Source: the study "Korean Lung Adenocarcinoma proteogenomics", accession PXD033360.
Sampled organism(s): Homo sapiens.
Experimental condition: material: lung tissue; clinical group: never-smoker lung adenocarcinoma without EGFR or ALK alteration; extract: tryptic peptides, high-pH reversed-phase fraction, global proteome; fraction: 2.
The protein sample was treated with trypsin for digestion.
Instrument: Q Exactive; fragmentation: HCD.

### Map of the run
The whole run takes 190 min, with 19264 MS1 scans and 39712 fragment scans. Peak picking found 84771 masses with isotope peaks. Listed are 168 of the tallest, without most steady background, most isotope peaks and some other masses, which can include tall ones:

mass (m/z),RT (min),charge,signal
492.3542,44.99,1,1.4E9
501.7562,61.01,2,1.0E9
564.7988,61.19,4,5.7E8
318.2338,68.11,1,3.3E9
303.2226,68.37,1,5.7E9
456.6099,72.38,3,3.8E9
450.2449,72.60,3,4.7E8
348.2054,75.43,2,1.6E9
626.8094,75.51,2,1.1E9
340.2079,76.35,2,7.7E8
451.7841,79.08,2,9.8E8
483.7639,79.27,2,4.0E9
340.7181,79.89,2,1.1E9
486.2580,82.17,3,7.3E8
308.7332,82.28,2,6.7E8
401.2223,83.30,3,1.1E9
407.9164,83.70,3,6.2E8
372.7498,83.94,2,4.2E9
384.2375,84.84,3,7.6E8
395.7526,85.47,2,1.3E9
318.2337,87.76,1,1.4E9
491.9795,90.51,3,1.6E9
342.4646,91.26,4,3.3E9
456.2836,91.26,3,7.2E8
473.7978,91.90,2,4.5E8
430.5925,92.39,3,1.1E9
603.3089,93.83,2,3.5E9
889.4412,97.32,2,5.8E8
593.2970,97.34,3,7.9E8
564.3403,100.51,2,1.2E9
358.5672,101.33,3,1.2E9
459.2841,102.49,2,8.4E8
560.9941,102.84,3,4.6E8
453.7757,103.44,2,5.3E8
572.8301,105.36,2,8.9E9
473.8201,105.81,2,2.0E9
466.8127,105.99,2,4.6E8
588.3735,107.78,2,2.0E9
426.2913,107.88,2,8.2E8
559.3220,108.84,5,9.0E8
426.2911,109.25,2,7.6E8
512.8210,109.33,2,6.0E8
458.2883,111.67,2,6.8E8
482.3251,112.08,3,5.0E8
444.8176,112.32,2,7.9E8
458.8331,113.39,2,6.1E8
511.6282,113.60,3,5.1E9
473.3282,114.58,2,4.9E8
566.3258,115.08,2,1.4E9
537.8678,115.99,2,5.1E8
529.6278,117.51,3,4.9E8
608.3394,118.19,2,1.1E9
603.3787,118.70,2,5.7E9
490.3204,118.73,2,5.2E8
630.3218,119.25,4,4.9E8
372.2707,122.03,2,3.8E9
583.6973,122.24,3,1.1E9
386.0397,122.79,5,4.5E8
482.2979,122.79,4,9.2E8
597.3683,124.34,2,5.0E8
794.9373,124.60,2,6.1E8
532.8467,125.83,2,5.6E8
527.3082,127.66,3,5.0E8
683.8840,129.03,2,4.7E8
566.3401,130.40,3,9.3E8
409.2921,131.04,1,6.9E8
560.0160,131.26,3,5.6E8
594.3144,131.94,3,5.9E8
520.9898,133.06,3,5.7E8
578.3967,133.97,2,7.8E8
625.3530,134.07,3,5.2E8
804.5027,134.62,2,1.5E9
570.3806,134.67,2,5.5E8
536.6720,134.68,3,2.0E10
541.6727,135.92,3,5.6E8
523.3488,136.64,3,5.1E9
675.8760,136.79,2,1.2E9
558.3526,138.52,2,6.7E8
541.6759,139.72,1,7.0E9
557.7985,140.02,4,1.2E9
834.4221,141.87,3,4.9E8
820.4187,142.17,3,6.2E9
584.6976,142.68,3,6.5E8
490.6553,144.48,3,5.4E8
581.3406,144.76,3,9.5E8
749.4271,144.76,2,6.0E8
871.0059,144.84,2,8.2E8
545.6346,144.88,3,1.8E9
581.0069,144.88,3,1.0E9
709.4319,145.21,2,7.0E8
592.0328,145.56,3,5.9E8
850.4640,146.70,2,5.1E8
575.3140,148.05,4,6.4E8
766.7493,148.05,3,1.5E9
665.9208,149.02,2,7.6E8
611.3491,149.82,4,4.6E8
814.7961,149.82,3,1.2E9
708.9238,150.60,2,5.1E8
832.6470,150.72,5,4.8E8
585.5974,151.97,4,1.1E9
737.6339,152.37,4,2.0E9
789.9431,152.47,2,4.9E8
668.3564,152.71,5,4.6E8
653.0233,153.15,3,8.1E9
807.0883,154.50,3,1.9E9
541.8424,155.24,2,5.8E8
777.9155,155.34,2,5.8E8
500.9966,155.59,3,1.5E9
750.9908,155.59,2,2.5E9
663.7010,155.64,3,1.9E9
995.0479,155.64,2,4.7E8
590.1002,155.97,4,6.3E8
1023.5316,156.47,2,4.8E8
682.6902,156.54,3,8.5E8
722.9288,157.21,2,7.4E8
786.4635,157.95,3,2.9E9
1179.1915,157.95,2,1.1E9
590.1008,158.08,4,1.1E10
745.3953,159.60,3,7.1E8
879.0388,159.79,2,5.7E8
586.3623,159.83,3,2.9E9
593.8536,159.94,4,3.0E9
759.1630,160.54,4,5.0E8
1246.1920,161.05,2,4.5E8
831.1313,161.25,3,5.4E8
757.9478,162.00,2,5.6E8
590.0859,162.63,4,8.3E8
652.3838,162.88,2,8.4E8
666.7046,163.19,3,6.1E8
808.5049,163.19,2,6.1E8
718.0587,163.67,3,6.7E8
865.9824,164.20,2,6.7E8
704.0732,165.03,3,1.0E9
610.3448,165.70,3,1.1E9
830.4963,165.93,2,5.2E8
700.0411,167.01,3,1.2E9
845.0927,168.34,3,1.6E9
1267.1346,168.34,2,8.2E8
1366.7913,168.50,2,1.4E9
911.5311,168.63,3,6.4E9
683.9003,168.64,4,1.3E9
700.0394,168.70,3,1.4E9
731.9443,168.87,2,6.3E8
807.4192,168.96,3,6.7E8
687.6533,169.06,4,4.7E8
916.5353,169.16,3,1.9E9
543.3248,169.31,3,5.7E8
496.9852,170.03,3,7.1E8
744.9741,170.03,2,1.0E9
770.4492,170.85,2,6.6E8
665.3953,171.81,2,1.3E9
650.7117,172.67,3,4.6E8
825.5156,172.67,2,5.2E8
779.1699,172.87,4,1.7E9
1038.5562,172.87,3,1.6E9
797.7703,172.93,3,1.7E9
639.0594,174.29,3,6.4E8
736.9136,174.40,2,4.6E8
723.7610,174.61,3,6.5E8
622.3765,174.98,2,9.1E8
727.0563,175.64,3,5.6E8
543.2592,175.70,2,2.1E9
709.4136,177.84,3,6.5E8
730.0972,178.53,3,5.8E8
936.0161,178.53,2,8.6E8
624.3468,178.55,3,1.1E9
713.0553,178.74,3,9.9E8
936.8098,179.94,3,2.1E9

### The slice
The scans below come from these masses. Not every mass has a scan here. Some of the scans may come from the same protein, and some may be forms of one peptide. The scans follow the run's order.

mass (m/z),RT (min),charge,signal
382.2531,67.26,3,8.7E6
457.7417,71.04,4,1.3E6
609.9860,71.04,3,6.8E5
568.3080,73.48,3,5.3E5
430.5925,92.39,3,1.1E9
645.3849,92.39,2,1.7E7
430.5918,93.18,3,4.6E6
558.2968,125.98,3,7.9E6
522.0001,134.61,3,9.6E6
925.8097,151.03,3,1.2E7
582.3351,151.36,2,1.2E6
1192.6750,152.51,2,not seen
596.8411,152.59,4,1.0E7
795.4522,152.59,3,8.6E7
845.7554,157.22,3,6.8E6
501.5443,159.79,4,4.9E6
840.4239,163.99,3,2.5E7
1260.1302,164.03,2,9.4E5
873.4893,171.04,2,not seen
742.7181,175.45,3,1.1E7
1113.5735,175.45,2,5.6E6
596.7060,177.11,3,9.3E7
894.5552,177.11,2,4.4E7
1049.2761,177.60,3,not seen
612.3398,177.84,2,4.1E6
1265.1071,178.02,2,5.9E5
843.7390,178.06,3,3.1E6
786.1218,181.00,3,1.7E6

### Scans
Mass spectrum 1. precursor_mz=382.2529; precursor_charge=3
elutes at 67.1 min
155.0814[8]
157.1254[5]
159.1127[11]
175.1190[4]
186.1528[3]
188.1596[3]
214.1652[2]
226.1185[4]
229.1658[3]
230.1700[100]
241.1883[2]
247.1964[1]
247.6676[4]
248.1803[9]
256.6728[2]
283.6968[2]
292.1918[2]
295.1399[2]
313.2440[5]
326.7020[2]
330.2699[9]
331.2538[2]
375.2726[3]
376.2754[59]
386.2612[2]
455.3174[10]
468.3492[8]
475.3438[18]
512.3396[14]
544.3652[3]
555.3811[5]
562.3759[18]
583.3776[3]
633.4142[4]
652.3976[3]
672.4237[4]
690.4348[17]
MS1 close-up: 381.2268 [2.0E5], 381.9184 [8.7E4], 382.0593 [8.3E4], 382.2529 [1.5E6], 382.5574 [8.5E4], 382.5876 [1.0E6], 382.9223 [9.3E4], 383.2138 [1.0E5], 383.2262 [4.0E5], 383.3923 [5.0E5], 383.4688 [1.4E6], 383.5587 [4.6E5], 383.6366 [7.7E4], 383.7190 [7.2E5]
Annotated peaks: y1 = 376.2754, y2 = 475.3438, y3 = 562.3759, y4 = 633.4142, y5 = 690.4348, b2 = 455.3174, b3 = 512.3396, b3++ = 256.6728, b4 = 583.3776, b4++ = 292.1918, y3-H2O = 544.3652, y5-H2O = 672.4237, b3-H2O++ = 247.6676, b5-H2O = 652.3976, b5-H2O++ = 326.7020, a1 = 330.2699, a4 = 555.3811, int(PG) = 155.0814, int(PGA) = 226.1185, cleaved tag = 230.1700
Best hit: K[+229.1629]PGASVK[+229.1629] (prob. 0.85)
Source protein: Immunoglobulin heavy variable 1-2 (IGHV1-2, P23083) (or a close relative)

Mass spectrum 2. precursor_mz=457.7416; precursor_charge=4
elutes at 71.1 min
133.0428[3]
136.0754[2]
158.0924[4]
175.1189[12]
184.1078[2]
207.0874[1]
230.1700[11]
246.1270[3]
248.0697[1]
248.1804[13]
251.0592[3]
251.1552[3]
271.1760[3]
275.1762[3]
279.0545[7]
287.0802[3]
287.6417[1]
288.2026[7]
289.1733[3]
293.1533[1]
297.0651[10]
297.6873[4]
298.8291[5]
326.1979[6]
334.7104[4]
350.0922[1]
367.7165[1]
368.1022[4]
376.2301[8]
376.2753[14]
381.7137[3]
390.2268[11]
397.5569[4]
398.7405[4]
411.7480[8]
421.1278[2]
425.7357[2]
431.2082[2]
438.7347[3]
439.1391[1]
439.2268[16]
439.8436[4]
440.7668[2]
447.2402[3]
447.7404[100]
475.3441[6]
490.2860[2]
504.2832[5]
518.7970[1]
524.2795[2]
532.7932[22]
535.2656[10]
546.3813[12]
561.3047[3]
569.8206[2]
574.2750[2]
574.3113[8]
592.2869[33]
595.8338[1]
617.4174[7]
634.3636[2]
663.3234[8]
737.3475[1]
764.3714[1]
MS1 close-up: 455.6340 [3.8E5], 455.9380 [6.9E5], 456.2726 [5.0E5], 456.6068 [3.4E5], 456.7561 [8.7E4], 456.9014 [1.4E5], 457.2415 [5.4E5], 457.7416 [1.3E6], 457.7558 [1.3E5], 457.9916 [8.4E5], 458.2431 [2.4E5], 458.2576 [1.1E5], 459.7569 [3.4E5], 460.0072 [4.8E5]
Annotated peaks: y1 = 175.1189, y2 = 288.2026, y4 = 535.2656, y5 = 592.2869, y6 = 663.3234, y7 = 764.3714, b3++ = 297.6873, b4++ = 326.1979, b5++ = 390.2268, b6++ = 447.7404, b6+++ = 298.8291, b7++ = 504.2832, b8++ = 532.7932, y1-NH3 = 158.0924, y2-NH3 = 271.1760, y3-NH3 = 431.2082, y5-H2O = 574.2750, y5-H2O++ = 287.6417, b3-NH3++ = 289.1733, b4-NH3 = 634.3636, b5-NH3++ = 381.7137, b6-H2O++ = 438.7347, b6-NH3++ = 439.2268, b8-NH3++ = 524.2795, b9-H2O++ = 574.3113, int(SC[+57.0215]) = 248.0697, imm(C(cam)) = 133.0428, cleaved tag = 230.1700
Best hit: [+229.1629]-RAHGQDLGTAGSC[+57.0215]LR (prob. 0.99)
Source protein: Collagen alpha-1(IV) chain (COL4A1, P02462) (or a close relative)

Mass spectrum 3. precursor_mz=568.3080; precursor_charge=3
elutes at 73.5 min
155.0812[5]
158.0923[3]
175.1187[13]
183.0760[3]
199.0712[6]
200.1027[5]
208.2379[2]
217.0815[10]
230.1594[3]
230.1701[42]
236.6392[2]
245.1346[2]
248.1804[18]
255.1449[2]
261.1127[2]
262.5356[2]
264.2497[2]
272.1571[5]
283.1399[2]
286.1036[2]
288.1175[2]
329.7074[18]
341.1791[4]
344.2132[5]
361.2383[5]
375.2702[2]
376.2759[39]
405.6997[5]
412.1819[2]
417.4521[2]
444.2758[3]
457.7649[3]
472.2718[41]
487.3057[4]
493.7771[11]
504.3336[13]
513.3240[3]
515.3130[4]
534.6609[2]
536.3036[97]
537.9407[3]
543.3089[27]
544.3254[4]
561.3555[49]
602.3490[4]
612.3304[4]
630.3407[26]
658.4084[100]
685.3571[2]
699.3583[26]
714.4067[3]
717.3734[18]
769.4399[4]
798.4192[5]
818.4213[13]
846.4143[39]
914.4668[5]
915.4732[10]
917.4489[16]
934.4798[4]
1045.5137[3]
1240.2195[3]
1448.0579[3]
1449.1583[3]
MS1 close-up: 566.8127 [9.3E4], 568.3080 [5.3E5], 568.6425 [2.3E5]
Annotated peaks: y1 = 376.2759, y2 = 504.3336, y3 = 561.3555, y4 = 658.4084, y4++ = 329.7074, y7++ = 493.7771, b1 = 344.2132, b2 = 472.2718, b3 = 543.3089, b4 = 630.3407, b5 = 717.3734, b6 = 846.4143, b7 = 917.4489, b8 = 1045.5137, y2-NH3 = 487.3057, y3-NH3 = 544.3254, y5-NH3 = 769.4399, b4-H2O = 612.3304, b5-H2O = 699.3583, a2 = 444.2758, a3 = 515.3130, a4 = 602.3490, a6 = 818.4213, int(PG) = 155.0812, int(SE-H2O) = 199.0712, int(QA) = 200.1027, int(SE) = 217.0815, int(QPG) = 283.1399, int(SEA) = 288.1175, cleaved tag = 230.1701
Best hit: [+229.1629]-NQASSEAQPGQK[+229.1629] (prob. 0.99)
Source protein: F-box only protein 6 (FBXO6, Q9NRD1)

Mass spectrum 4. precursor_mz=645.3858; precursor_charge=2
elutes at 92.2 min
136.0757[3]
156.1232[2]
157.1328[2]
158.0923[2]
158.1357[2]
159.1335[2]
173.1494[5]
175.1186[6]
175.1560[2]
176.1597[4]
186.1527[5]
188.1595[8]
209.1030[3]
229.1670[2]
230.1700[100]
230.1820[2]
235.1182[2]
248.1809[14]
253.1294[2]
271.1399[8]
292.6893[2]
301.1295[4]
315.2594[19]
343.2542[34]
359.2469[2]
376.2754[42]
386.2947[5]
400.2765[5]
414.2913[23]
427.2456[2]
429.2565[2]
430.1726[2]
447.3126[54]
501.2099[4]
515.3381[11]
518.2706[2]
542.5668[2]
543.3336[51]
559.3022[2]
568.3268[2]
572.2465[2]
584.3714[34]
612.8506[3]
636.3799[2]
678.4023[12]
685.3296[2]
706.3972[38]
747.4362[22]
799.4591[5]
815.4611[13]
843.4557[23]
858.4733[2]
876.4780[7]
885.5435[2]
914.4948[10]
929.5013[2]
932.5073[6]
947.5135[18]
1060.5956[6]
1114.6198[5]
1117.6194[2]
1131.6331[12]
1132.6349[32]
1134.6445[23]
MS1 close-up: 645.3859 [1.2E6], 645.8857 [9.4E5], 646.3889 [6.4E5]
Annotated peaks: y1 = 376.2754, y2 = 447.3126, y3 = 584.3714, y4 = 747.4362, y5 = 876.4780, y6 = 947.5135, b1 = 343.2542, b2 = 414.2913, b3 = 543.3336, b4 = 706.3972, b5 = 843.4557, b6 = 914.4948, y1-NH3 = 359.2469, y5-H2O = 858.4733, y6-H2O = 929.5013, a1 = 315.2594, a2 = 386.2947, a3 = 515.3381, a4 = 678.4023, a5 = 815.4611, precursor-H2O++ = 636.3799, int(HA) = 209.1030, int(YH) = 301.1295, int(EYH) = 430.1726, int(AEYH) = 501.2099, imm(Y) = 136.0757, cleaved tag = 230.1700
Best hit: [+229.1629]-LAEYHAK[+229.1629] (prob. 0.99)
Source protein: Apolipoprotein A-I (APOA1, P02647)

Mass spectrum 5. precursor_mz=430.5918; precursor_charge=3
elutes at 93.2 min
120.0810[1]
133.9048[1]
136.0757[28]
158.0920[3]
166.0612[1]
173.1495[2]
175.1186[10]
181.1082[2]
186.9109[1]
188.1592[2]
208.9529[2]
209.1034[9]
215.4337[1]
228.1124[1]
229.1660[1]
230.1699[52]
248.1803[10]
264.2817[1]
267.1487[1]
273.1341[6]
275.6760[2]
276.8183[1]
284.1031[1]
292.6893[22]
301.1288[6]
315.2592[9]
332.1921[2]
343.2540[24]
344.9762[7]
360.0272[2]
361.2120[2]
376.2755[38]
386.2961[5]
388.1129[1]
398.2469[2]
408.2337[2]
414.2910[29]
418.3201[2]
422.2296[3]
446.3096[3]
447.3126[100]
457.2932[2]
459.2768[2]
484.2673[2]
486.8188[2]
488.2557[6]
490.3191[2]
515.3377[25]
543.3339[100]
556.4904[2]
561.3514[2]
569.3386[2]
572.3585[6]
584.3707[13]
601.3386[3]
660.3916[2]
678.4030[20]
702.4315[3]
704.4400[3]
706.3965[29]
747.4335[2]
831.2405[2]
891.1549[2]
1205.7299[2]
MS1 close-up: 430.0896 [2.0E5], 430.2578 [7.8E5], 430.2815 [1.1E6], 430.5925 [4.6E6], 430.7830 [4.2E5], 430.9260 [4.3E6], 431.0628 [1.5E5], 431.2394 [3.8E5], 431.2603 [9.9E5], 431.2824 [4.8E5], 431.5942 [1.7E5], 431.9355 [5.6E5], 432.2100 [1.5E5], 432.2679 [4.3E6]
Same neutral mass as scan 4, at another charge. The peaks in common include that scan's b1, b2, b3, b4, y1, y2, y3 and y4.
Annotated peaks: y1 = 376.2755, y2 = 447.3126, y3 = 584.3707, y3++ = 292.6893, y4 = 747.4335, b1 = 343.2540, b2 = 414.2910, b3 = 543.3339, b4 = 706.3965, b5++ = 422.2296, a1 = 315.2592, a2 = 386.2961, a3 = 515.3377, a4 = 678.4030, int(HA-CO) = 181.1082, int(HA) = 209.1034, int(YH-CO) = 273.1341, int(YH) = 301.1288, imm(Y) = 136.0757, cleaved tag = 230.1699
Best hit: [+229.1629]-LAEYHAK[+229.1629] (prob. 0.99)
Source protein: Apolipoprotein A-I (APOA1, P02647)

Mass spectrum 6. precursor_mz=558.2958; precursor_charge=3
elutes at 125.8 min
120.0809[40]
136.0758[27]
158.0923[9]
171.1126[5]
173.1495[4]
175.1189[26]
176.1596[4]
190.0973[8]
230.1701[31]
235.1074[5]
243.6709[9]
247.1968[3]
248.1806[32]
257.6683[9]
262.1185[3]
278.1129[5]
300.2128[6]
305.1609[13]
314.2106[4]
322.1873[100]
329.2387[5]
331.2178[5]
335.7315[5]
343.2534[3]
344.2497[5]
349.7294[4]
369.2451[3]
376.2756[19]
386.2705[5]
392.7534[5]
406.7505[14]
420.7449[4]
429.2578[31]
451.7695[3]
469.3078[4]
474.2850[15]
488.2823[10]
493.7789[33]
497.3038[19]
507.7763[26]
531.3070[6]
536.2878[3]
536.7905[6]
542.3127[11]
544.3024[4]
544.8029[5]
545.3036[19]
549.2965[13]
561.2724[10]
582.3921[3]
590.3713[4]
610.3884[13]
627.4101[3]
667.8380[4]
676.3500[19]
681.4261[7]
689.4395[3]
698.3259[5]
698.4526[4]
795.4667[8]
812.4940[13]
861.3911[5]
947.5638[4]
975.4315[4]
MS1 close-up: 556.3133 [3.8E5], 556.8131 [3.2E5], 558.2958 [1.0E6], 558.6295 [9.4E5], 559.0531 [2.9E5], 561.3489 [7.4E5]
Annotated peaks: y1 = 175.1189, y2 = 322.1873, y5 = 698.3259, y6 = 861.3911, y7 = 975.4315, b1 = 386.2705, b2++ = 257.6683, b3 = 627.4101, b3++ = 314.2106, b4 = 698.4526, b4++ = 349.7294, b5 = 812.4940, b5++ = 406.7505, b6++ = 488.2823, b7++ = 545.3036, b9++ = 676.3500, y1-NH3 = 158.0923, y2-NH3 = 305.1609, b2-NH3 = 497.3038, b3-NH3 = 610.3884, b4-NH3 = 681.4261, b5-NH3 = 795.4667, b7-NH3++ = 536.7905, b9-NH3++ = 667.8380, int(NF) = 262.1185, int(NY) = 278.1129, imm(F) = 120.0809, imm(Y) = 136.0758, cleaved tag = 230.1701
Best hit: [+229.1629]-RQLANYNFDFR (prob. 0.99)
Source protein: Phosphatidylserine lipase ABHD16A (ABHD16A, O95870)

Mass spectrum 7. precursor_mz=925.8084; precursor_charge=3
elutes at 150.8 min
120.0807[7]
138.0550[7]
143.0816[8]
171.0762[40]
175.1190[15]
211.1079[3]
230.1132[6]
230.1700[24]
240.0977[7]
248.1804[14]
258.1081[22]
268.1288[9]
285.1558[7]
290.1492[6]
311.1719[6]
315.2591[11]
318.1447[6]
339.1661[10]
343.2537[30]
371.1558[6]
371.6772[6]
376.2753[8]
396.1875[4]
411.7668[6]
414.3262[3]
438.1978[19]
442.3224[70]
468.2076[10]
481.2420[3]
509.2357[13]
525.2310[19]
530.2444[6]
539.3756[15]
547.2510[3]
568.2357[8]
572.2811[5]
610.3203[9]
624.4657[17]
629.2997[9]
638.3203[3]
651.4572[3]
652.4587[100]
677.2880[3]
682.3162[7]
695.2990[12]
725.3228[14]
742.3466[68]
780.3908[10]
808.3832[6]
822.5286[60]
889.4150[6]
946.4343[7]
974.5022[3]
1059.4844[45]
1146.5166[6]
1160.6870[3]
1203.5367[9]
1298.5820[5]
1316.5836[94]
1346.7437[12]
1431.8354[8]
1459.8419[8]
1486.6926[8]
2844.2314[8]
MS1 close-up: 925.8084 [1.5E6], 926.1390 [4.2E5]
Annotated peaks: y1 = 175.1190, y2 = 290.1492, y5 = 572.2811, y6 = 629.2997, y7 = 742.3466, y7++ = 371.6772, y8 = 889.4150, y9 = 946.4343, y10 = 1059.4844, y10++ = 530.2444, y11 = 1146.5166, y12 = 1203.5367, y13 = 1316.5836, y15 = 1486.6926, b1 = 343.2537, b2 = 442.3224, b3 = 539.3756, b4 = 652.4587, b6 = 822.5286, b10 = 1160.6870, b12 = 1346.7437, b13 = 1459.8419, y7-NH3 = 725.3228, y13-H2O = 1298.5820, a1 = 315.2591, a2 = 414.3262, a4 = 624.4657, a13 = 1431.8354, int(P[+15.9949]G-CO) = 143.0816, int(P[+15.9949]G) = 171.0762, int(PP[+15.9949]) = 211.1079, int(GAE-H2O) = 240.0977, int(GAE) = 258.1081, int(P[+15.9949]GP) = 268.1288, int(P[+15.9949]GF) = 318.1447, int(PP[+15.9949]GA) = 339.1661, int(P[+15.9949]GAE) = 371.1558, int(P[+15.9949]GPQ) = 396.1875, int(P[+15.9949]GPP[+15.9949]G) = 438.1978, int(PP[+15.9949]GAE) = 468.2076, int(P[+15.9949]GPP[+15.9949]GA) = 509.2357, int(PP[+15.9949]GAEG) = 525.2310, int(P[+15.9949]GPQGD) = 568.2357, imm(F) = 120.0807, cleaved tag = 230.1700
Best hit: [+229.1629]-IVPLP[+15.9949]GPP[+15.9949]GAEGLP[+15.9949]GSP[+15.9949]GFP[+15.9949]GPQGDR (prob. 0.70)
Source protein: Collagen alpha-1(IV) chain (COL4A1, P02462), if the peptide is right

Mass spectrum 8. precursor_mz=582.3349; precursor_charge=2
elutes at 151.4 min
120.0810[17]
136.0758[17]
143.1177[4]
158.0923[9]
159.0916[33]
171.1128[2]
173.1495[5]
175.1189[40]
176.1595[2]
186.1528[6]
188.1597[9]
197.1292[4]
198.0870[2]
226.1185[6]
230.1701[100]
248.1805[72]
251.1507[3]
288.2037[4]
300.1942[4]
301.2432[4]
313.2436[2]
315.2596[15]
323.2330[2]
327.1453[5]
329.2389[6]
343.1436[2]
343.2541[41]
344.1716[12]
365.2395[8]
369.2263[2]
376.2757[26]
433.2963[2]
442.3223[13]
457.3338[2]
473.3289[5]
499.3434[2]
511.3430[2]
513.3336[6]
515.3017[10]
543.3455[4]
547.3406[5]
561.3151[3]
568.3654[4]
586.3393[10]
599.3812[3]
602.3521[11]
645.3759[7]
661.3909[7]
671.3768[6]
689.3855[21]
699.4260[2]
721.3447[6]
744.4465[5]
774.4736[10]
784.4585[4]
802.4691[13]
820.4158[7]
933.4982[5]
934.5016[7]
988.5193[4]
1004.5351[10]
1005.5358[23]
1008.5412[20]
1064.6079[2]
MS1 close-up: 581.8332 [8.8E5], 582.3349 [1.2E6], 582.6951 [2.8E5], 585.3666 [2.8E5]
Annotated peaks: y1 = 175.1189, y4 = 561.3151, y5 = 721.3447, y6 = 820.4158, b1 = 343.2541, b2 = 442.3223, b3 = 602.3521, b4 = 689.3855, b5 = 802.4691, y1-NH3 = 158.0923, y2-NH3 = 344.1716, b4-H2O = 671.3768, b5-H2O = 784.4585, a1 = 315.2596, a4 = 661.3909, a5 = 774.4736, imm(W) = 159.0916, cleaved tag = 230.1701
Best hit: [+229.1629]-LVC[+57.0215]SLWR selected as M+1 (prob. 0.99)
Source protein: F-box only protein 6 (FBXO6, Q9NRD1) (or a close relative)

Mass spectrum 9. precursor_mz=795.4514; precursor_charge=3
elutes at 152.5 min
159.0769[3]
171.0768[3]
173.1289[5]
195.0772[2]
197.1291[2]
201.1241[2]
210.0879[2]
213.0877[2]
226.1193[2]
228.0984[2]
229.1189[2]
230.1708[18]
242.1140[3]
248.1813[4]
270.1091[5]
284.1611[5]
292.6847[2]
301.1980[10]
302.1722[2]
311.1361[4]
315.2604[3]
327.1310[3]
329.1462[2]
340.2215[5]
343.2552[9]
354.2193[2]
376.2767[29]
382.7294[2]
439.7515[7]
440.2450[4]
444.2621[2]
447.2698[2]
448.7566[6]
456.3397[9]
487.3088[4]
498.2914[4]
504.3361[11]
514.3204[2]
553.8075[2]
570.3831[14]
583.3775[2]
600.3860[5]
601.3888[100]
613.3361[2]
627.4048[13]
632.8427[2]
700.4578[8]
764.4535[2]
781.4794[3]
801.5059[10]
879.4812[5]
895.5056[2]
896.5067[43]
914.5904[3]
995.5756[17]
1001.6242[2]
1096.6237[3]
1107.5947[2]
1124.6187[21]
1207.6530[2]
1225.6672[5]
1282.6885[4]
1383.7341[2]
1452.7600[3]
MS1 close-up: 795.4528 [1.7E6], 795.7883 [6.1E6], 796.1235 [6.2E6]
Annotated peaks: y1 = 376.2767, y2 = 504.3361, y3 = 601.3888, y3++ = 301.1980, y4 = 700.4578, y5 = 801.5059, y6 = 914.5904, y7 = 1001.6242, y15++ = 879.4812, b1 = 343.2552, b2 = 456.3397, b3 = 570.3831, b4 = 627.4048, b6 = 781.4794, b7 = 896.5067, b8 = 995.5756, b9 = 1124.6187, b10 = 1225.6672, b11 = 1282.6885, b12 = 1383.7341, y2-NH3 = 487.3088, y3-H2O = 583.3775, y3-NH3++ = 292.6847, b6-NH3 = 764.4535, b9-NH3 = 1107.5947, b10-H2O = 1207.6530, b13-H2O = 1452.7600, a1 = 315.2604, a9 = 1096.6237, int(TG) = 159.0769, int(SI-CO) = 173.1289, int(VP) = 197.1291, int(SI) = 201.1241, int(PQ) = 226.1193, int(VE) = 229.1189, int(PGD) = 270.1091, int(TSI-H2O) = 284.1611, int(TSI) = 302.1722, int(GPGD) = 327.1310, cleaved tag = 230.1708
Best hit: [+229.1629]-LLNGPGDVETGTSITVPQK[+229.1629] (prob. 0.99)
Source protein: Putative divalent cation/proton antiporter TMEM165 (TMEM165, Q9HC07)

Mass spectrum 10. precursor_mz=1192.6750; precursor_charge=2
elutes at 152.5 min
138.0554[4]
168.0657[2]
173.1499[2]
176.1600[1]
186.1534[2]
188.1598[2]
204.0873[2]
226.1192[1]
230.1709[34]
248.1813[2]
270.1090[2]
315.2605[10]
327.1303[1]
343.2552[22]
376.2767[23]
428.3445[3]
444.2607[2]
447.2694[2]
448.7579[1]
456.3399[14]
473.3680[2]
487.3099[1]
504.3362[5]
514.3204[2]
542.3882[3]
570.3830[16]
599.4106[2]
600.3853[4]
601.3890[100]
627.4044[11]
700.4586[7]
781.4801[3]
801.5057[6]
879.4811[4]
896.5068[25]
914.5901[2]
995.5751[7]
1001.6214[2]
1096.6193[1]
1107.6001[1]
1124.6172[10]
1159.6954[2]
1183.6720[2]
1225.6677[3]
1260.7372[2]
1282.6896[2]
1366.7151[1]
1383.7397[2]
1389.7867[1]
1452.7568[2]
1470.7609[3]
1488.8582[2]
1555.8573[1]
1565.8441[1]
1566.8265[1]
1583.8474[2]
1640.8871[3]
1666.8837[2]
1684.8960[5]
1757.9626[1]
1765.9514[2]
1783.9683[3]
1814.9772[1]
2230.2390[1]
The same neutral mass as scan 9, in a different charge state and at about the same time. The peaks in common include scan 9's y1, y2, y3, y4, y5, y6, y7 and y15++.
Annotated peaks: y1 = 376.2767, y2 = 504.3362, y3 = 601.3890, y4 = 700.4586, y5 = 801.5057, y6 = 914.5901, y7 = 1001.6214, y9 = 1159.6954, y10 = 1260.7372, y11 = 1389.7867, y12 = 1488.8582, y15 = 1757.9626, y15++ = 879.4811, y16 = 1814.9772, b1 = 343.2552, b2 = 456.3399, b3 = 570.3830, b4 = 627.4044, b6 = 781.4801, b7 = 896.5068, b8 = 995.5751, b9 = 1124.6172, b10 = 1225.6677, b11 = 1282.6896, b12 = 1383.7397, b13 = 1470.7609, b14 = 1583.8474, b15 = 1684.8960, b16 = 1783.9683, y2-NH3 = 487.3099, b9-NH3 = 1107.6001, b12-NH3 = 1366.7151, b13-H2O = 1452.7568, b14-H2O = 1565.8441, b14-NH3 = 1566.8265, b15-H2O = 1666.8837, b16-H2O = 1765.9514, a1 = 315.2605, a2 = 428.3445, a3 = 542.3882, a4 = 599.4106, a9 = 1096.6193, a14 = 1555.8573, precursor-H2O++ = 1183.6720, int(PQ) = 226.1192, int(PGD) = 270.1090, int(GPGD) = 327.1303, cleaved tag = 230.1709
Best hit: [+229.1629]-LLNGPGDVETGTSITVPQK[+229.1629] (prob. 0.99)
Source protein: Putative divalent cation/proton antiporter TMEM165 (TMEM165, Q9HC07)

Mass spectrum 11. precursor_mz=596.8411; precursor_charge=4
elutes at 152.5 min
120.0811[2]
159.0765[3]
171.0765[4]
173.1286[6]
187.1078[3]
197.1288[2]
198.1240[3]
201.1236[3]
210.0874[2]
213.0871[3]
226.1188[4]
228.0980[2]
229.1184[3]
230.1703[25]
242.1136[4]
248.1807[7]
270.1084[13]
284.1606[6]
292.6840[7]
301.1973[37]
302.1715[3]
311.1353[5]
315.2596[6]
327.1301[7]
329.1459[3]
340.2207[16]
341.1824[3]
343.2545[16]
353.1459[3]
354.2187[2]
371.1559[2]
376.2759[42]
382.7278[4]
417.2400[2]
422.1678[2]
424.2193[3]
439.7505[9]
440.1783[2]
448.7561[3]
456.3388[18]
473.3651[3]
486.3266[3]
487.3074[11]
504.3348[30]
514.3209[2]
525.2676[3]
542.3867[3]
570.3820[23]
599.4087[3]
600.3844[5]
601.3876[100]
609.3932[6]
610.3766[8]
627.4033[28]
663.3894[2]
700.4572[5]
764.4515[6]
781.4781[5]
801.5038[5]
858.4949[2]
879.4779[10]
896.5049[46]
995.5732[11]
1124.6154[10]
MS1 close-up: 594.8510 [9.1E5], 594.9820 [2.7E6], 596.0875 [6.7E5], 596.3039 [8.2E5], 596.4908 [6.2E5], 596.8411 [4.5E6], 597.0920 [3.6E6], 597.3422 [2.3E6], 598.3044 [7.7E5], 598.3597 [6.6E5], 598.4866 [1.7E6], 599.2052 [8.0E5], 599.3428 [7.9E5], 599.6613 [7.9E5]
The same neutral mass as scan 10, in a different charge state and at about the same time. Shared peaks include scan 10's b8, b9, y1, y2, y3, y4, y5 and y15++.
Annotated peaks: y1 = 376.2759, y2 = 504.3348, y3 = 601.3876, y3++ = 301.1973, y4 = 700.4572, y5 = 801.5038, y15++ = 879.4779, b1 = 343.2545, b2 = 456.3388, b3 = 570.3820, b4 = 627.4033, b6 = 781.4781, b7 = 896.5049, b8 = 995.5732, b9 = 1124.6154, y2-H2O = 486.3266, y2-NH3 = 487.3074, y3-NH3++ = 292.6840, b4-H2O = 609.3932, b4-NH3 = 610.3766, b6-NH3 = 764.4515, a1 = 315.2596, a3 = 542.3867, a4 = 599.4087, int(TG) = 159.0765, int(SI-CO) = 173.1286, int(VP) = 197.1288, int(PQ-CO) = 198.1240, int(SI) = 201.1236, int(PQ) = 226.1188, int(VE) = 229.1184, int(PGD) = 270.1084, int(TSI-H2O) = 284.1606, int(TSI) = 302.1715, int(GPGD) = 327.1301, cleaved tag = 230.1703
Best hit: [+229.1629]-LLNGPGDVETGTSITVPQK[+229.1629] (prob. 0.99)
Source protein: Putative divalent cation/proton antiporter TMEM165 (TMEM165, Q9HC07)

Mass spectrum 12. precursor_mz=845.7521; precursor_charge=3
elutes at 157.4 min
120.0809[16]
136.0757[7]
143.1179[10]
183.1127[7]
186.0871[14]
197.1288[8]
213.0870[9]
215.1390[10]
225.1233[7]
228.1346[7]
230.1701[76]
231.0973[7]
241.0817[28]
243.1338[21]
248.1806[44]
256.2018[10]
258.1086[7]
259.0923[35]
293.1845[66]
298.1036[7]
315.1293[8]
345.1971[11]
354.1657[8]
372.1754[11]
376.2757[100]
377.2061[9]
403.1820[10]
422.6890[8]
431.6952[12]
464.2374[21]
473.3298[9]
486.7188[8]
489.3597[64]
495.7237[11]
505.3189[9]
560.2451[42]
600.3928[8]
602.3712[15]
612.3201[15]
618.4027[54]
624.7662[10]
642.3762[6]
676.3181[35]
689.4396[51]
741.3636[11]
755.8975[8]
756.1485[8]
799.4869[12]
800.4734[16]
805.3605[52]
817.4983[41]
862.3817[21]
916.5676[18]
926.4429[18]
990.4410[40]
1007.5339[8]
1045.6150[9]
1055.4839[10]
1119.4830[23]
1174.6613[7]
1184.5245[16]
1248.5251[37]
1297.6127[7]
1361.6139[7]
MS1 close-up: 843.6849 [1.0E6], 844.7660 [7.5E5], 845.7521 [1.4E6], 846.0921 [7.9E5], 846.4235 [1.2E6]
Annotated peaks: y1 = 376.2757, y2 = 489.3597, y3 = 618.4027, y4 = 689.4396, y5 = 817.4983, y6 = 916.5676, y7 = 1045.6150, y8 = 1174.6613, b1 = 377.2061, b2 = 464.2374, b4 = 676.3181, b5 = 805.3605, b6 = 862.3817, b7 = 990.4410, b8 = 1119.4830, b9 = 1248.5251, b10 = 1361.6139, y3-H2O = 600.3928, y5-H2O = 799.4869, y5-NH3 = 800.4734, b4-CH4SO = 612.3201, b5-CH4SO = 741.3636, b7-CH4SO = 926.4429, b8-CH4SO = 1055.4839, b9-CH4SO = 1184.5245, b10-CH4SO = 1297.6127, int(GQ) = 186.0871, int(PD) = 213.0870, int(EL-CO) = 215.1390, int(EL-H2O) = 225.1233, int(VQ) = 228.1346, int(EE-CO) = 231.0973, int(EE-H2O) = 241.0817, int(EL) = 243.1338, int(QE) = 258.1086, int(EE) = 259.0923, int(EGQ) = 315.1293, int(EEL-H2O) = 354.1657, int(EEL) = 372.1754, cleaved tag = 230.1701
Best hit: [+229.1629]-M[+15.9949]SPDEGQEELEEVQAELK[+229.1629] (prob. 0.99)
Source protein: Putative divalent cation/proton antiporter TMEM165 (TMEM165, Q9HC07)

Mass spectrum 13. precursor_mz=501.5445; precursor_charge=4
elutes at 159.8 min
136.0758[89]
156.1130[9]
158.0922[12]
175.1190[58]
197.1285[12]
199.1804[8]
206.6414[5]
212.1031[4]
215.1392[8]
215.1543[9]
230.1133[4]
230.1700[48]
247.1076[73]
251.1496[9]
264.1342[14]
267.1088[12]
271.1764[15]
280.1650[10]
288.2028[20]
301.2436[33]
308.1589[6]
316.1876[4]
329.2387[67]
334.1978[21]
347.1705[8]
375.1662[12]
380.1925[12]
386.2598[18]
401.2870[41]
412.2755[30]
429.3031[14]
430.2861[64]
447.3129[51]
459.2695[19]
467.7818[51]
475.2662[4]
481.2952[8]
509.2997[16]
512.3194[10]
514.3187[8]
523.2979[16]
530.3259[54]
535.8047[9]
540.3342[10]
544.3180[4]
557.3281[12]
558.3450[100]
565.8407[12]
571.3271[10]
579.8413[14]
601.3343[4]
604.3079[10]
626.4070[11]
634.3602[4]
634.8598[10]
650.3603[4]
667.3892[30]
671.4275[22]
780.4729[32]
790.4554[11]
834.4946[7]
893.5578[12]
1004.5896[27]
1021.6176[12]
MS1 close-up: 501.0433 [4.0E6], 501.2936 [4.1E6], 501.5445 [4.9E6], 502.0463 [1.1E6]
Annotated peaks: y1 = 175.1190, y2 = 288.2028, y3 = 401.2870, y4 = 530.3259, y5 = 667.3892, y5++ = 334.1978, y6 = 780.4729, y7 = 893.5578, y8 = 1021.6176, b1 = 329.2387, b2 = 430.2861, b3 = 558.3450, b4 = 671.4275, b5 = 834.4946, y1-NH3 = 158.0922, y2-NH3 = 271.1764, y4-H2O = 512.3194, y5-NH3 = 650.3603, y8-NH3 = 1004.5896, b2-H2O = 412.2755, b3-H2O = 540.3342, a1 = 301.2436, int(TQ-H2O) = 212.1031, int(TQ) = 230.1133, int(LH) = 251.1496, int(HE) = 267.1088, int(LHE) = 380.1925, imm(Y) = 136.0758, cleaved tag = 230.1700
Best hit: [+229.1629]-VTQLYM[+15.9949]QLLHEIIR selected as M+1 (prob. 0.90)
Source protein: Angiopoietin-related protein 2 (ANGPTL2, Q9UKU9) (or a close relative)

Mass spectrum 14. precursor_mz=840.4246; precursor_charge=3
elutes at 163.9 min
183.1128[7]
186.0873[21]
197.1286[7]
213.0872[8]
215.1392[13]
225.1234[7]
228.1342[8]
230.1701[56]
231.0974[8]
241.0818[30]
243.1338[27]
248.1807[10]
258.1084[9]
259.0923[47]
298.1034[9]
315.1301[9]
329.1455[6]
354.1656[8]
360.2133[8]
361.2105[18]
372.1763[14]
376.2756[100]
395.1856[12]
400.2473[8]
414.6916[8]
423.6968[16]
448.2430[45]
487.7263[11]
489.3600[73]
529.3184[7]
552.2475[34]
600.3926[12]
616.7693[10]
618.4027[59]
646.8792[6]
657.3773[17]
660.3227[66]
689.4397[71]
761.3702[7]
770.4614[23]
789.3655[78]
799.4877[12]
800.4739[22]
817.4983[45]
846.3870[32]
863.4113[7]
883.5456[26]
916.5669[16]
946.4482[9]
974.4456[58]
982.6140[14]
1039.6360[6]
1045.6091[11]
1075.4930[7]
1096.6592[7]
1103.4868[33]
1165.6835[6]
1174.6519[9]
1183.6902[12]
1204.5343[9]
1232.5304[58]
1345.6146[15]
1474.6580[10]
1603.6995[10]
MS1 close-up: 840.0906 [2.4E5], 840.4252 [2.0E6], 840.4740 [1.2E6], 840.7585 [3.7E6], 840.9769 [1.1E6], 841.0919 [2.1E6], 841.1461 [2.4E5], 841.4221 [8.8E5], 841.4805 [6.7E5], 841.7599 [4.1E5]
Compared with scan 12, the neutral mass is about 15.98 Da lighter. The peaks in common include scan 12's y1, y2, y3, y4, y5, y6, y7 and y8. Moved by the same mass: that scan's b2 to 448.2430, b4 to 660.3227, b5 to 789.3655, b6 to 846.3870, b7 to 974.4456.
Annotated peaks: y1 = 376.2756, y2 = 489.3600, y3 = 618.4027, y4 = 689.4397, y5 = 817.4983, y6 = 916.5669, y7 = 1045.6091, y8 = 1174.6519, b1 = 361.2105, b2 = 448.2430, b4 = 660.3227, b5 = 789.3655, b6 = 846.3870, b7 = 974.4456, b8 = 1103.4868, b9 = 1232.5304, b10 = 1345.6146, b11 = 1474.6580, b12 = 1603.6995, y3-H2O = 600.3926, y5-H2O = 799.4877, y5-NH3 = 800.4739, y5-H2O++ = 400.2473, a5 = 761.3702, a7 = 946.4482, a8 = 1075.4930, a9 = 1204.5343, int(GQ) = 186.0873, int(PD) = 213.0872, int(EL-CO) = 215.1392, int(EL-H2O) = 225.1234, int(VQ) = 228.1342, int(EE-CO) = 231.0974, int(EE-H2O) = 241.0818, int(EL) = 243.1338, int(QE) = 258.1084, int(EE) = 259.0923, int(EGQ) = 315.1301, int(QAE) = 329.1455, int(EEL-H2O) = 354.1656, int(EEL) = 372.1763, cleaved tag = 230.1701
Best hit: [+229.1629]-MSPDEGQEELEEVQAELK[+229.1629] (prob. 0.99)
Source protein: Putative divalent cation/proton antiporter TMEM165 (TMEM165, Q9HC07)

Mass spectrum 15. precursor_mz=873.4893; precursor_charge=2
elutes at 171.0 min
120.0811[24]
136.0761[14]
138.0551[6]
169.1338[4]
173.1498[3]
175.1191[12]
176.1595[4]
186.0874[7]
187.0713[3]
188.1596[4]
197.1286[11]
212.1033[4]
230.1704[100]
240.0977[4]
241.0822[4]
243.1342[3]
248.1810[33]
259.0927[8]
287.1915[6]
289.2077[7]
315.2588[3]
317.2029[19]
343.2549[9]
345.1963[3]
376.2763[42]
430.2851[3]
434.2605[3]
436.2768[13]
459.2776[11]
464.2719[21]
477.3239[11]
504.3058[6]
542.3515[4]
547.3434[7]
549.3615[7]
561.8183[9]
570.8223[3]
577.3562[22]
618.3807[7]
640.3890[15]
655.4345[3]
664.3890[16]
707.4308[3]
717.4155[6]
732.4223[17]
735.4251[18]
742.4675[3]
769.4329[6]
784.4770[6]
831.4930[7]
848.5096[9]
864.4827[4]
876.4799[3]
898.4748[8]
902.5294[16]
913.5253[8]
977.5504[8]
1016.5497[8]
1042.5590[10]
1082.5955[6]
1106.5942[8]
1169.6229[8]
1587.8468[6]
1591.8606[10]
Annotated peaks: y1 = 376.2763, y2 = 477.3239, y3 = 640.3890, y4 = 769.4329, y5 = 898.4748, y7 = 1082.5955, y8 = 1169.6229, b1 = 317.2029, b2 = 464.2719, b3 = 577.3562, b4 = 664.3890, b5 = 735.4251, b6 = 848.5096, b7 = 977.5504, b8 = 1106.5942, b5-H2O = 717.4155, a1 = 289.2077, a2 = 436.2768, a3 = 549.3615, a5 = 707.4308, precursor-H2O++ = 864.4827, int(EE-H2O) = 241.0822, int(LE) = 243.1342, int(EE) = 259.0927, imm(F) = 120.0811, imm(Y) = 136.0761, cleaved tag = 230.1704
Best hit: [+229.1629]-SFLSALEEYTK[+229.1629] (prob. 0.99)
Source protein: Apolipoprotein A-I (APOA1, P02647)

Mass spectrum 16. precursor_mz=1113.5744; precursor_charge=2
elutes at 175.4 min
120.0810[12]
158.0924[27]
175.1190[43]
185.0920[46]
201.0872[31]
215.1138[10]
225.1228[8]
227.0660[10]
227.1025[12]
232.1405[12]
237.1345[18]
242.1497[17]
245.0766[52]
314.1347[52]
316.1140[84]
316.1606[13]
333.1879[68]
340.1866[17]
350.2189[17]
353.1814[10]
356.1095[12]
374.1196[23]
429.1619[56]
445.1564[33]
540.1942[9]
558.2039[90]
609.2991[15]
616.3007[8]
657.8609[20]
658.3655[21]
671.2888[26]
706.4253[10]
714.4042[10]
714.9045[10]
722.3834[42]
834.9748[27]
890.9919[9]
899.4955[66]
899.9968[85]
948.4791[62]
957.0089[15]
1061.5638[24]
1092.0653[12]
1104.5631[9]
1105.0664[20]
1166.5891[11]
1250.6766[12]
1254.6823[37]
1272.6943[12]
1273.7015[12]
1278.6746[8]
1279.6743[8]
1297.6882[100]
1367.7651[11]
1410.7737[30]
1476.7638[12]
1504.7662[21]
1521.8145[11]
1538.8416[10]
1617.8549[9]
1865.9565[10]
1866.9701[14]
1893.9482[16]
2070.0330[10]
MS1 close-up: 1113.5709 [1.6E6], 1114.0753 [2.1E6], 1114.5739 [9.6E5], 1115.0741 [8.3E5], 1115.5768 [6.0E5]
Annotated peaks: y1 = 175.1190, y2 = 232.1405, y3 = 333.1879, y5 = 609.2991, y6 = 722.3834, y8 = 948.4791, y9 = 1061.5638, y11++ = 657.8609, y12++ = 714.4042, y14++ = 834.9748, y15++ = 899.4955, y16++ = 957.0089, b2 = 185.0920, b3 = 314.1347, b4 = 429.1619, b5 = 558.2039, b6 = 671.2888, b11 = 1278.6746, b13 = 1504.7662, b14 = 1617.8549, b16 = 1893.9482, y1-NH3 = 158.0924, y2-NH3 = 215.1138, y3-NH3 = 316.1606, y11-NH3 = 1297.6882, y12-NH3 = 1410.7737, y13-NH3 = 1538.8416, b5-H2O = 540.1942, a11 = 1250.6766, a13 = 1476.7638, a16 = 1865.9565, precursor-H2O++ = 1104.5631, precursor-NH3++ = 1105.0664, int(AE) = 201.0872, int(ED-H2O) = 227.0660, int(PE) = 227.1025, int(LQ) = 242.1497, int(ED) = 245.0766, int(AED) = 316.1140, int(LPE) = 340.1866, int(EDE-H2O) = 356.1095, int(EDE) = 374.1196, int(AEDE) = 445.1564, int(PELFE) = 616.3007, int(PRLPEL) = 706.4253, imm(F) = 120.0810, y11++ iso1 = 658.3655, y12++ iso1 = 714.9045, y15++ iso1 = 899.9968, b11 iso1 = 1279.6743, a16 iso1 = 1866.9701
Best hit: [+42.0106]-AAEDELQLPRLPELFETGR (prob. 0.99)
Source protein: Immunoglobulin-binding protein 1 (IGBP1, P78318)

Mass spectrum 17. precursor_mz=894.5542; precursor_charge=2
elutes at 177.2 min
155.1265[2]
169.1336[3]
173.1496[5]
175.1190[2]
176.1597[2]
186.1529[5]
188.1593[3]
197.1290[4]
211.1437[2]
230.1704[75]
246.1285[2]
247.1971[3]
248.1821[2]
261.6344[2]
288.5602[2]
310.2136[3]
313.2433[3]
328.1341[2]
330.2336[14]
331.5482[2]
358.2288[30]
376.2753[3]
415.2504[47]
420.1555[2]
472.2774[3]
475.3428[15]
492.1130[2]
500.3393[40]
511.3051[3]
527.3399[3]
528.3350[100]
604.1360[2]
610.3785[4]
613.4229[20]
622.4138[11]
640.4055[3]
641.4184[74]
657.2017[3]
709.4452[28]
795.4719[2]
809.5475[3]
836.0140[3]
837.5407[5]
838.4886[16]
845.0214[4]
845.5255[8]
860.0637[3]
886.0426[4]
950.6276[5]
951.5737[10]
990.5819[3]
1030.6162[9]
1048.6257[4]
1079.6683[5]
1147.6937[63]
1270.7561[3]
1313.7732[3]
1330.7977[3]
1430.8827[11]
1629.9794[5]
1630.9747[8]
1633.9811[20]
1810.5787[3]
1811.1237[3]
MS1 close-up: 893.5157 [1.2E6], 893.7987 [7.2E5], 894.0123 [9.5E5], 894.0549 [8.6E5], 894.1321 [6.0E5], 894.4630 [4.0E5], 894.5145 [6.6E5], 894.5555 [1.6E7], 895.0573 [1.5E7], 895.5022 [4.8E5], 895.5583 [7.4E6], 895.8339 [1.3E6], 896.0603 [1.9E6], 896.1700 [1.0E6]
Annotated peaks: y2 = 475.3428, y3 = 622.4138, y4 = 709.4452, y5 = 838.4886, y6 = 951.5737, y8 = 1147.6937, y11 = 1430.8827, b1 = 358.2288, b2 = 415.2504, b3 = 528.3350, b4 = 641.4184, b6 = 837.5407, b7 = 950.6276, b8 = 1079.6683, b10 = 1313.7732, b11++ = 836.0140, b3-NH3 = 511.3051, a1 = 330.2336, a3 = 500.3393, a4 = 613.4229, a6 = 809.5475, precursor-NH3++ = 886.0426, int(PV-CO) = 169.1336, int(PV) = 197.1290, int(LP) = 211.1437, int(LPV) = 310.2136, cleaved tag = 230.1704
Best hit: [+229.1629]-QGLLPVLESFK[+229.1629]V (prob. 0.99)
Source protein: Apolipoprotein A-I (APOA1, P02647)

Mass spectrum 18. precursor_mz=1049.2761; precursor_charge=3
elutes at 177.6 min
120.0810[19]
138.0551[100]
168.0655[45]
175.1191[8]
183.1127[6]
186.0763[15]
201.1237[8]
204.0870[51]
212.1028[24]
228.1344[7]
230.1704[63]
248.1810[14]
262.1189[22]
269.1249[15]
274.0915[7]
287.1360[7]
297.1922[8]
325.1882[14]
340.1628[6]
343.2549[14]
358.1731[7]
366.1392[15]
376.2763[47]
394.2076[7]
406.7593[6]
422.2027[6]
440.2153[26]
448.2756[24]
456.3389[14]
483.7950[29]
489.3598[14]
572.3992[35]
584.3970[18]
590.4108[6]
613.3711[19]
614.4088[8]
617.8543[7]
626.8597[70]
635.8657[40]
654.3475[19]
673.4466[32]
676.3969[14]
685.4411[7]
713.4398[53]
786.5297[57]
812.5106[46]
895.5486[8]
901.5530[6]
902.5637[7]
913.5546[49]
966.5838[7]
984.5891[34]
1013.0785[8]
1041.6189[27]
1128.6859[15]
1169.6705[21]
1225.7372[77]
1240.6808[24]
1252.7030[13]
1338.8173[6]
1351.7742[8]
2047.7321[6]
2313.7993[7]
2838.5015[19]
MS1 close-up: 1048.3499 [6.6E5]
Annotated peaks: y1 = 376.2763, y2 = 489.3598, y3 = 590.4108, b1 = 343.2549, b2 = 456.3389, b3 = 584.3970, b4 = 713.4398, b5 = 812.5106, b6 = 913.5546, b7 = 984.5891, b8 = 1041.6189, b9 = 1169.6705, y3-H2O = 572.3992, y4-CH4SO = 673.4466, y5-CH4SO = 786.5297, y6-CH4SO = 901.5530, y9-CH4SO = 1128.6859, y10-CH4SO = 1225.7372, y11-CH4SO = 1338.8173, b6-H2O = 895.5486, b7-H2O = 966.5838, b10-H2O = 1252.7030, b11-H2O = 1351.7742, a4 = 685.4411, int(PGG) = 212.1028, int(GGL) = 228.1344, int(GQT-H2O) = 269.1249, int(GQT) = 287.1360, int(LPGG) = 325.1882, int(TAGQ) = 358.1731, int(PGGLD) = 440.2153, imm(F) = 120.0810, cleaved tag = 230.1704, y6-CH4SO iso1 = 902.5637
Best hit: [+229.1629]-ILQEVTAGQTVFNILPGGLDLM[+15.9949]TLK[+229.1629] (prob. 0.90)
Source protein: Platelet-activating factor acetylhydrolase 2, cytoplasmic (PAFAH2, Q99487)

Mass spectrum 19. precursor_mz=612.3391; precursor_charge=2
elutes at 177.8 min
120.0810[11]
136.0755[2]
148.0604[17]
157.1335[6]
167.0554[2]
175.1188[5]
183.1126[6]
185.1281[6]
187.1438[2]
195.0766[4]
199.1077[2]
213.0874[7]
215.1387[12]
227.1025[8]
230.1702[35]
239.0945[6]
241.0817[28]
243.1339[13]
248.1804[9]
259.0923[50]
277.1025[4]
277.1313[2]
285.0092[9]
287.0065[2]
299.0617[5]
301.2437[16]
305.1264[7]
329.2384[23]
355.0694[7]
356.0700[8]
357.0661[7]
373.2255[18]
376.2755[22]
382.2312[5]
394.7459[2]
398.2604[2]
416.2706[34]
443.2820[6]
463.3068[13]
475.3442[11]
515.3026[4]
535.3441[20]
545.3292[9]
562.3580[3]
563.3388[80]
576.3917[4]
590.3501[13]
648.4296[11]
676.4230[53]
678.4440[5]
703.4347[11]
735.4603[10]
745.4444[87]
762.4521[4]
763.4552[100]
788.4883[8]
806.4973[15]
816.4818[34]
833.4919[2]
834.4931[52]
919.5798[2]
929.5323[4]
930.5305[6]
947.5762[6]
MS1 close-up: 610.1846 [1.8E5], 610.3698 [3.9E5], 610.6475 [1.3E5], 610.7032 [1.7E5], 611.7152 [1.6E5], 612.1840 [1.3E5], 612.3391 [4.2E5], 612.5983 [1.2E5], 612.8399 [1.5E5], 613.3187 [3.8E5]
Annotated peaks: y1 = 148.0604, y2 = 277.1025, b1 = 329.2384, b2 = 416.2706, b3 = 563.3388, b4 = 676.4230, b5 = 763.4552, b6 = 834.4931, b7 = 947.5762, y2-H2O = 259.0923, b2-H2O = 398.2604, b3-H2O = 545.3292, b5-H2O = 745.4444, b6-H2O = 816.4818, a1 = 301.2437, a3 = 535.3441, a4 = 648.4296, a5 = 735.4603, a6 = 806.4973, a7 = 919.5798, int(AL-CO) = 157.1335, int(AL) = 185.1281, int(LE-CO) = 215.1387, int(LE) = 243.1339, imm(F) = 120.0810, cleaved tag = 230.1702
Best hit: [+229.1629]-VSFLSALEE (prob. 0.99)
Source protein: Apolipoprotein A-I (APOA1, P02647)

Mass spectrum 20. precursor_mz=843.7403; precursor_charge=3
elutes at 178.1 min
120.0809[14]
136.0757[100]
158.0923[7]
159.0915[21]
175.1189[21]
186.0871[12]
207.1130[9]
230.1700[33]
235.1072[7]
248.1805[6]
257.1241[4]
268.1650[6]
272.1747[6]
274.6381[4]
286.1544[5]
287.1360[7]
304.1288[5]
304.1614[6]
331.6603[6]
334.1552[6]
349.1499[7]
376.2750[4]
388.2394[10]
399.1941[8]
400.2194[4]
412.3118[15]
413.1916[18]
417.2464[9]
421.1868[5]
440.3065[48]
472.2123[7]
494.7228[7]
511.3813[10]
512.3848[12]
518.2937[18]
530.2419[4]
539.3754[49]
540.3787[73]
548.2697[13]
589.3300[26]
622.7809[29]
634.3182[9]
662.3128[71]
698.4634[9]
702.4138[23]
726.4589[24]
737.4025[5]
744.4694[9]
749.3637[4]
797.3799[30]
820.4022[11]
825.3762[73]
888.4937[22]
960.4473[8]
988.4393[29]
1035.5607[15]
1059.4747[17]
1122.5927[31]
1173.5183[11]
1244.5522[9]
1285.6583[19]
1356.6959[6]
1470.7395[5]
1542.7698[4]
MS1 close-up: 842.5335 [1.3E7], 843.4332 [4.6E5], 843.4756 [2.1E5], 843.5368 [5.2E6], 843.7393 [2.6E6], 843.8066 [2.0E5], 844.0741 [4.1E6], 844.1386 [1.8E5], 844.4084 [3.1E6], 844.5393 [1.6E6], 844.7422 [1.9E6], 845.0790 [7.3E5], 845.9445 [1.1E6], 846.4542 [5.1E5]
Annotated peaks: y1 = 175.1189, y2 = 304.1614, y3 = 417.2464, y4 = 518.2937, y5 = 589.3300, y6 = 702.4138, y7 = 888.4937, y8 = 1035.5607, y9 = 1122.5927, y10 = 1285.6583, y11 = 1356.6959, y12 = 1470.7395, b2 = 388.2394, b3 = 548.2697, b4 = 662.3128, b5 = 825.3762, b6 = 988.4393, b7 = 1059.4747, b8 = 1173.5183, b9 = 1244.5522, y1-NH3 = 158.0923, y2-H2O = 286.1544, y2-NH3 = 287.1360, y3-NH3 = 400.2194, a4 = 634.3182, a5 = 797.3799, a6 = 960.4473, int(AN) = 186.0871, int(YA-CO) = 207.1130, int(YA) = 235.1072, int(ANA) = 257.1241, int(FW) = 334.1552, int(YAN) = 349.1499, int(SFW) = 421.1868, imm(F) = 120.0809, imm(Y) = 136.0757, imm(W) = 159.0915, cleaved tag = 230.1700
Best hit: [+229.1629]-GTC[+57.0215]NYYANAYSFWLATIER (prob. 0.99)
Source protein: Collagen alpha-1(IV) chain (COL4A1, P02462)

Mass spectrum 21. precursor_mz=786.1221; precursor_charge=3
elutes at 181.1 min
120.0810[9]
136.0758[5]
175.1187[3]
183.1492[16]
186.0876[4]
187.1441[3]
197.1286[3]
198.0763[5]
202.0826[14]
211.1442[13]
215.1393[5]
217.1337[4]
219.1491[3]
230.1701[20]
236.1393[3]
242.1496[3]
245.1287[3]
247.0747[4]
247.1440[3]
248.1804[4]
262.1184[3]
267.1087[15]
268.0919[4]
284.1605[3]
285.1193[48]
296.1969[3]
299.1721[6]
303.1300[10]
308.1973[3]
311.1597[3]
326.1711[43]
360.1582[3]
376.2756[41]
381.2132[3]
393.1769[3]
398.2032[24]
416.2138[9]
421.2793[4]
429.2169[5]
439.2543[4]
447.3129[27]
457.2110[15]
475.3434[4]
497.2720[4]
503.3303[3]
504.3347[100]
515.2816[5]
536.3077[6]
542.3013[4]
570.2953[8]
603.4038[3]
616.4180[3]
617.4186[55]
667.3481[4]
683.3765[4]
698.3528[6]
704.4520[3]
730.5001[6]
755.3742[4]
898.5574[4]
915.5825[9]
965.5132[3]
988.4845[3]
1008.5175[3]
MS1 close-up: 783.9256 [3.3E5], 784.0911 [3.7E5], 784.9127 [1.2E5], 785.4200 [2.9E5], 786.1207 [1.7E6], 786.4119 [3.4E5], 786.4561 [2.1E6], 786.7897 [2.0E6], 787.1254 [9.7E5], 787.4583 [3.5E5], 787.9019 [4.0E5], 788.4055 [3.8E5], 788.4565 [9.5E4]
Annotated peaks: y1 = 376.2756, y2 = 447.3129, y3 = 504.3347, y4 = 617.4186, y5 = 730.5001, y7 = 915.5825, b2 = 202.0826, b3 = 303.1300, b4 = 416.2138, b5 = 515.2816, y7-NH3 = 898.5574, b3-H2O = 285.1193, b4-H2O = 398.2032, b5-H2O = 497.2720, int(PL-CO) = 183.1492, int(QG) = 186.0876, int(TI-CO) = 187.1441, int(TI-H2O) = 197.1286, int(PL) = 211.1442, int(TI) = 215.1393, int(FP-CO) = 217.1337, int(VF-CO) = 219.1491, int(LQ) = 242.1496, int(FP) = 245.1287, int(DM) = 247.0747, int(VF) = 247.1440, int(LQG) = 299.1721, int(PLP) = 308.1973, int(PID) = 326.1711, int(IDM) = 360.1582, int(PLPI) = 421.2793, int(LPID) = 439.2543, int(PIDM) = 457.2110, int(PLPID) = 536.3077, int(PIDML) = 570.2953, int(PLPIDM) = 667.3481, int(PIDMLQ) = 698.3528, imm(F) = 120.0810, cleaved tag = 230.1701
Best hit: NSTIVFPLPIDMLQGIIGAK[+229.1629] (prob. 0.99)
Source protein: Stomatin (STOM, P27105)

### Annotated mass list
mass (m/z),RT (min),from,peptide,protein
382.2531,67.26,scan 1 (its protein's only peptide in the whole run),K[+229.1629]PGASVK[+229.1629],IGHV1-2 (or a close relative) (rests on one peptide)
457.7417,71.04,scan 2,[+229.1629]-RAHGQDLGTAGSC[+57.0215]LR,COL4A1 (or a close relative)
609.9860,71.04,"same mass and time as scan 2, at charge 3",[+229.1629]-RAHGQDLGTAGSC[+57.0215]LR,COL4A1 (or a close relative)
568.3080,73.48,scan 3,[+229.1629]-NQASSEAQPGQK[+229.1629],FBXO6
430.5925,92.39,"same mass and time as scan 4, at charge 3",[+229.1629]-LAEYHAK[+229.1629],APOA1
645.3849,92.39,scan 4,[+229.1629]-LAEYHAK[+229.1629],APOA1
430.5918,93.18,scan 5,[+229.1629]-LAEYHAK[+229.1629],APOA1
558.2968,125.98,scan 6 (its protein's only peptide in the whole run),[+229.1629]-RQLANYNFDFR,ABHD16A (rests on one peptide)
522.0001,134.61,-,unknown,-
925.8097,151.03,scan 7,[+229.1629]-IVPLP[+15.9949]GPP[+15.9949]GAEGLP[+15.9949]GSP[+15.9949]GFP[+15.9949]GPQGDR (uncertain),"COL4A1, if the peptide is right"
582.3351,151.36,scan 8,[+229.1629]-LVC[+57.0215]SLWR selected as M+1,FBXO6 (or a close relative)
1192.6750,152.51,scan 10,[+229.1629]-LLNGPGDVETGTSITVPQK[+229.1629],TMEM165
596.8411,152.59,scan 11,[+229.1629]-LLNGPGDVETGTSITVPQK[+229.1629],TMEM165
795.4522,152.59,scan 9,[+229.1629]-LLNGPGDVETGTSITVPQK[+229.1629],TMEM165
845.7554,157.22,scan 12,[+229.1629]-M[+15.9949]SPDEGQEELEEVQAELK[+229.1629],TMEM165
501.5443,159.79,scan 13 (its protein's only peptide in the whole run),[+229.1629]-VTQLYM[+15.9949]QLLHEIIR selected as M+1,ANGPTL2 (or a close relative) (rests on one peptide)
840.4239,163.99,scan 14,[+229.1629]-MSPDEGQEELEEVQAELK[+229.1629],TMEM165
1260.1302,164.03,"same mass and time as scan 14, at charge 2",[+229.1629]-MSPDEGQEELEEVQAELK[+229.1629],TMEM165
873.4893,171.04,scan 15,[+229.1629]-SFLSALEEYTK[+229.1629],APOA1
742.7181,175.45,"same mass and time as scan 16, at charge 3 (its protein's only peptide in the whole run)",[+42.0106]-AAEDELQLPRLPELFETGR,IGBP1 (rests on one peptide)
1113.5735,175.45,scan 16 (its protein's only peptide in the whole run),[+42.0106]-AAEDELQLPRLPELFETGR,IGBP1 (rests on one peptide)
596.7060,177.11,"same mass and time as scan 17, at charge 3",[+229.1629]-QGLLPVLESFK[+229.1629]V,APOA1
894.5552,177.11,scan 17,[+229.1629]-QGLLPVLESFK[+229.1629]V,APOA1
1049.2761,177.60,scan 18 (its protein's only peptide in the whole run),[+229.1629]-ILQEVTAGQTVFNILPGGLDLM[+15.9949]TLK[+229.1629],PAFAH2 (rests on one peptide)
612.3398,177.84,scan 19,[+229.1629]-VSFLSALEE,APOA1
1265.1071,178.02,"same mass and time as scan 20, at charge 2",[+229.1629]-GTC[+57.0215]NYYANAYSFWLATIER,COL4A1
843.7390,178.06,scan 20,[+229.1629]-GTC[+57.0215]NYYANAYSFWLATIER,COL4A1
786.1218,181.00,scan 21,NSTIVFPLPIDMLQGIIGAK[+229.1629],STOM

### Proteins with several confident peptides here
- Scans 2 and 20: 2 peptides of Collagen alpha-1(IV) chain (COL4A1, P02462). These scans cover residues 1481-1495 and 1620-1638 of its 1669 residues. 1 of the peptides could also come from a close relative. Scan 7 may belong here too.
- Scans 3 and 8: 2 peptides of F-box only protein 6 (FBXO6, Q9NRD1). These scans cover residues 39-45 and 264-275 of its 293 residues. 1 of the peptides could also come from a close relative.
- Scans 4, 5, 15, 17 and 19: 4 peptides of Apolipoprotein A-I (APOA1, P02647). These scans cover residues 213-219 and 240-262 of its 267 residues.
- Scans 9, 10, 11, 12 and 14: 2 peptides of Putative divalent cation/proton antiporter TMEM165 (TMEM165, Q9HC07). These scans cover residues 181-198 and 209-227 of its 324 residues.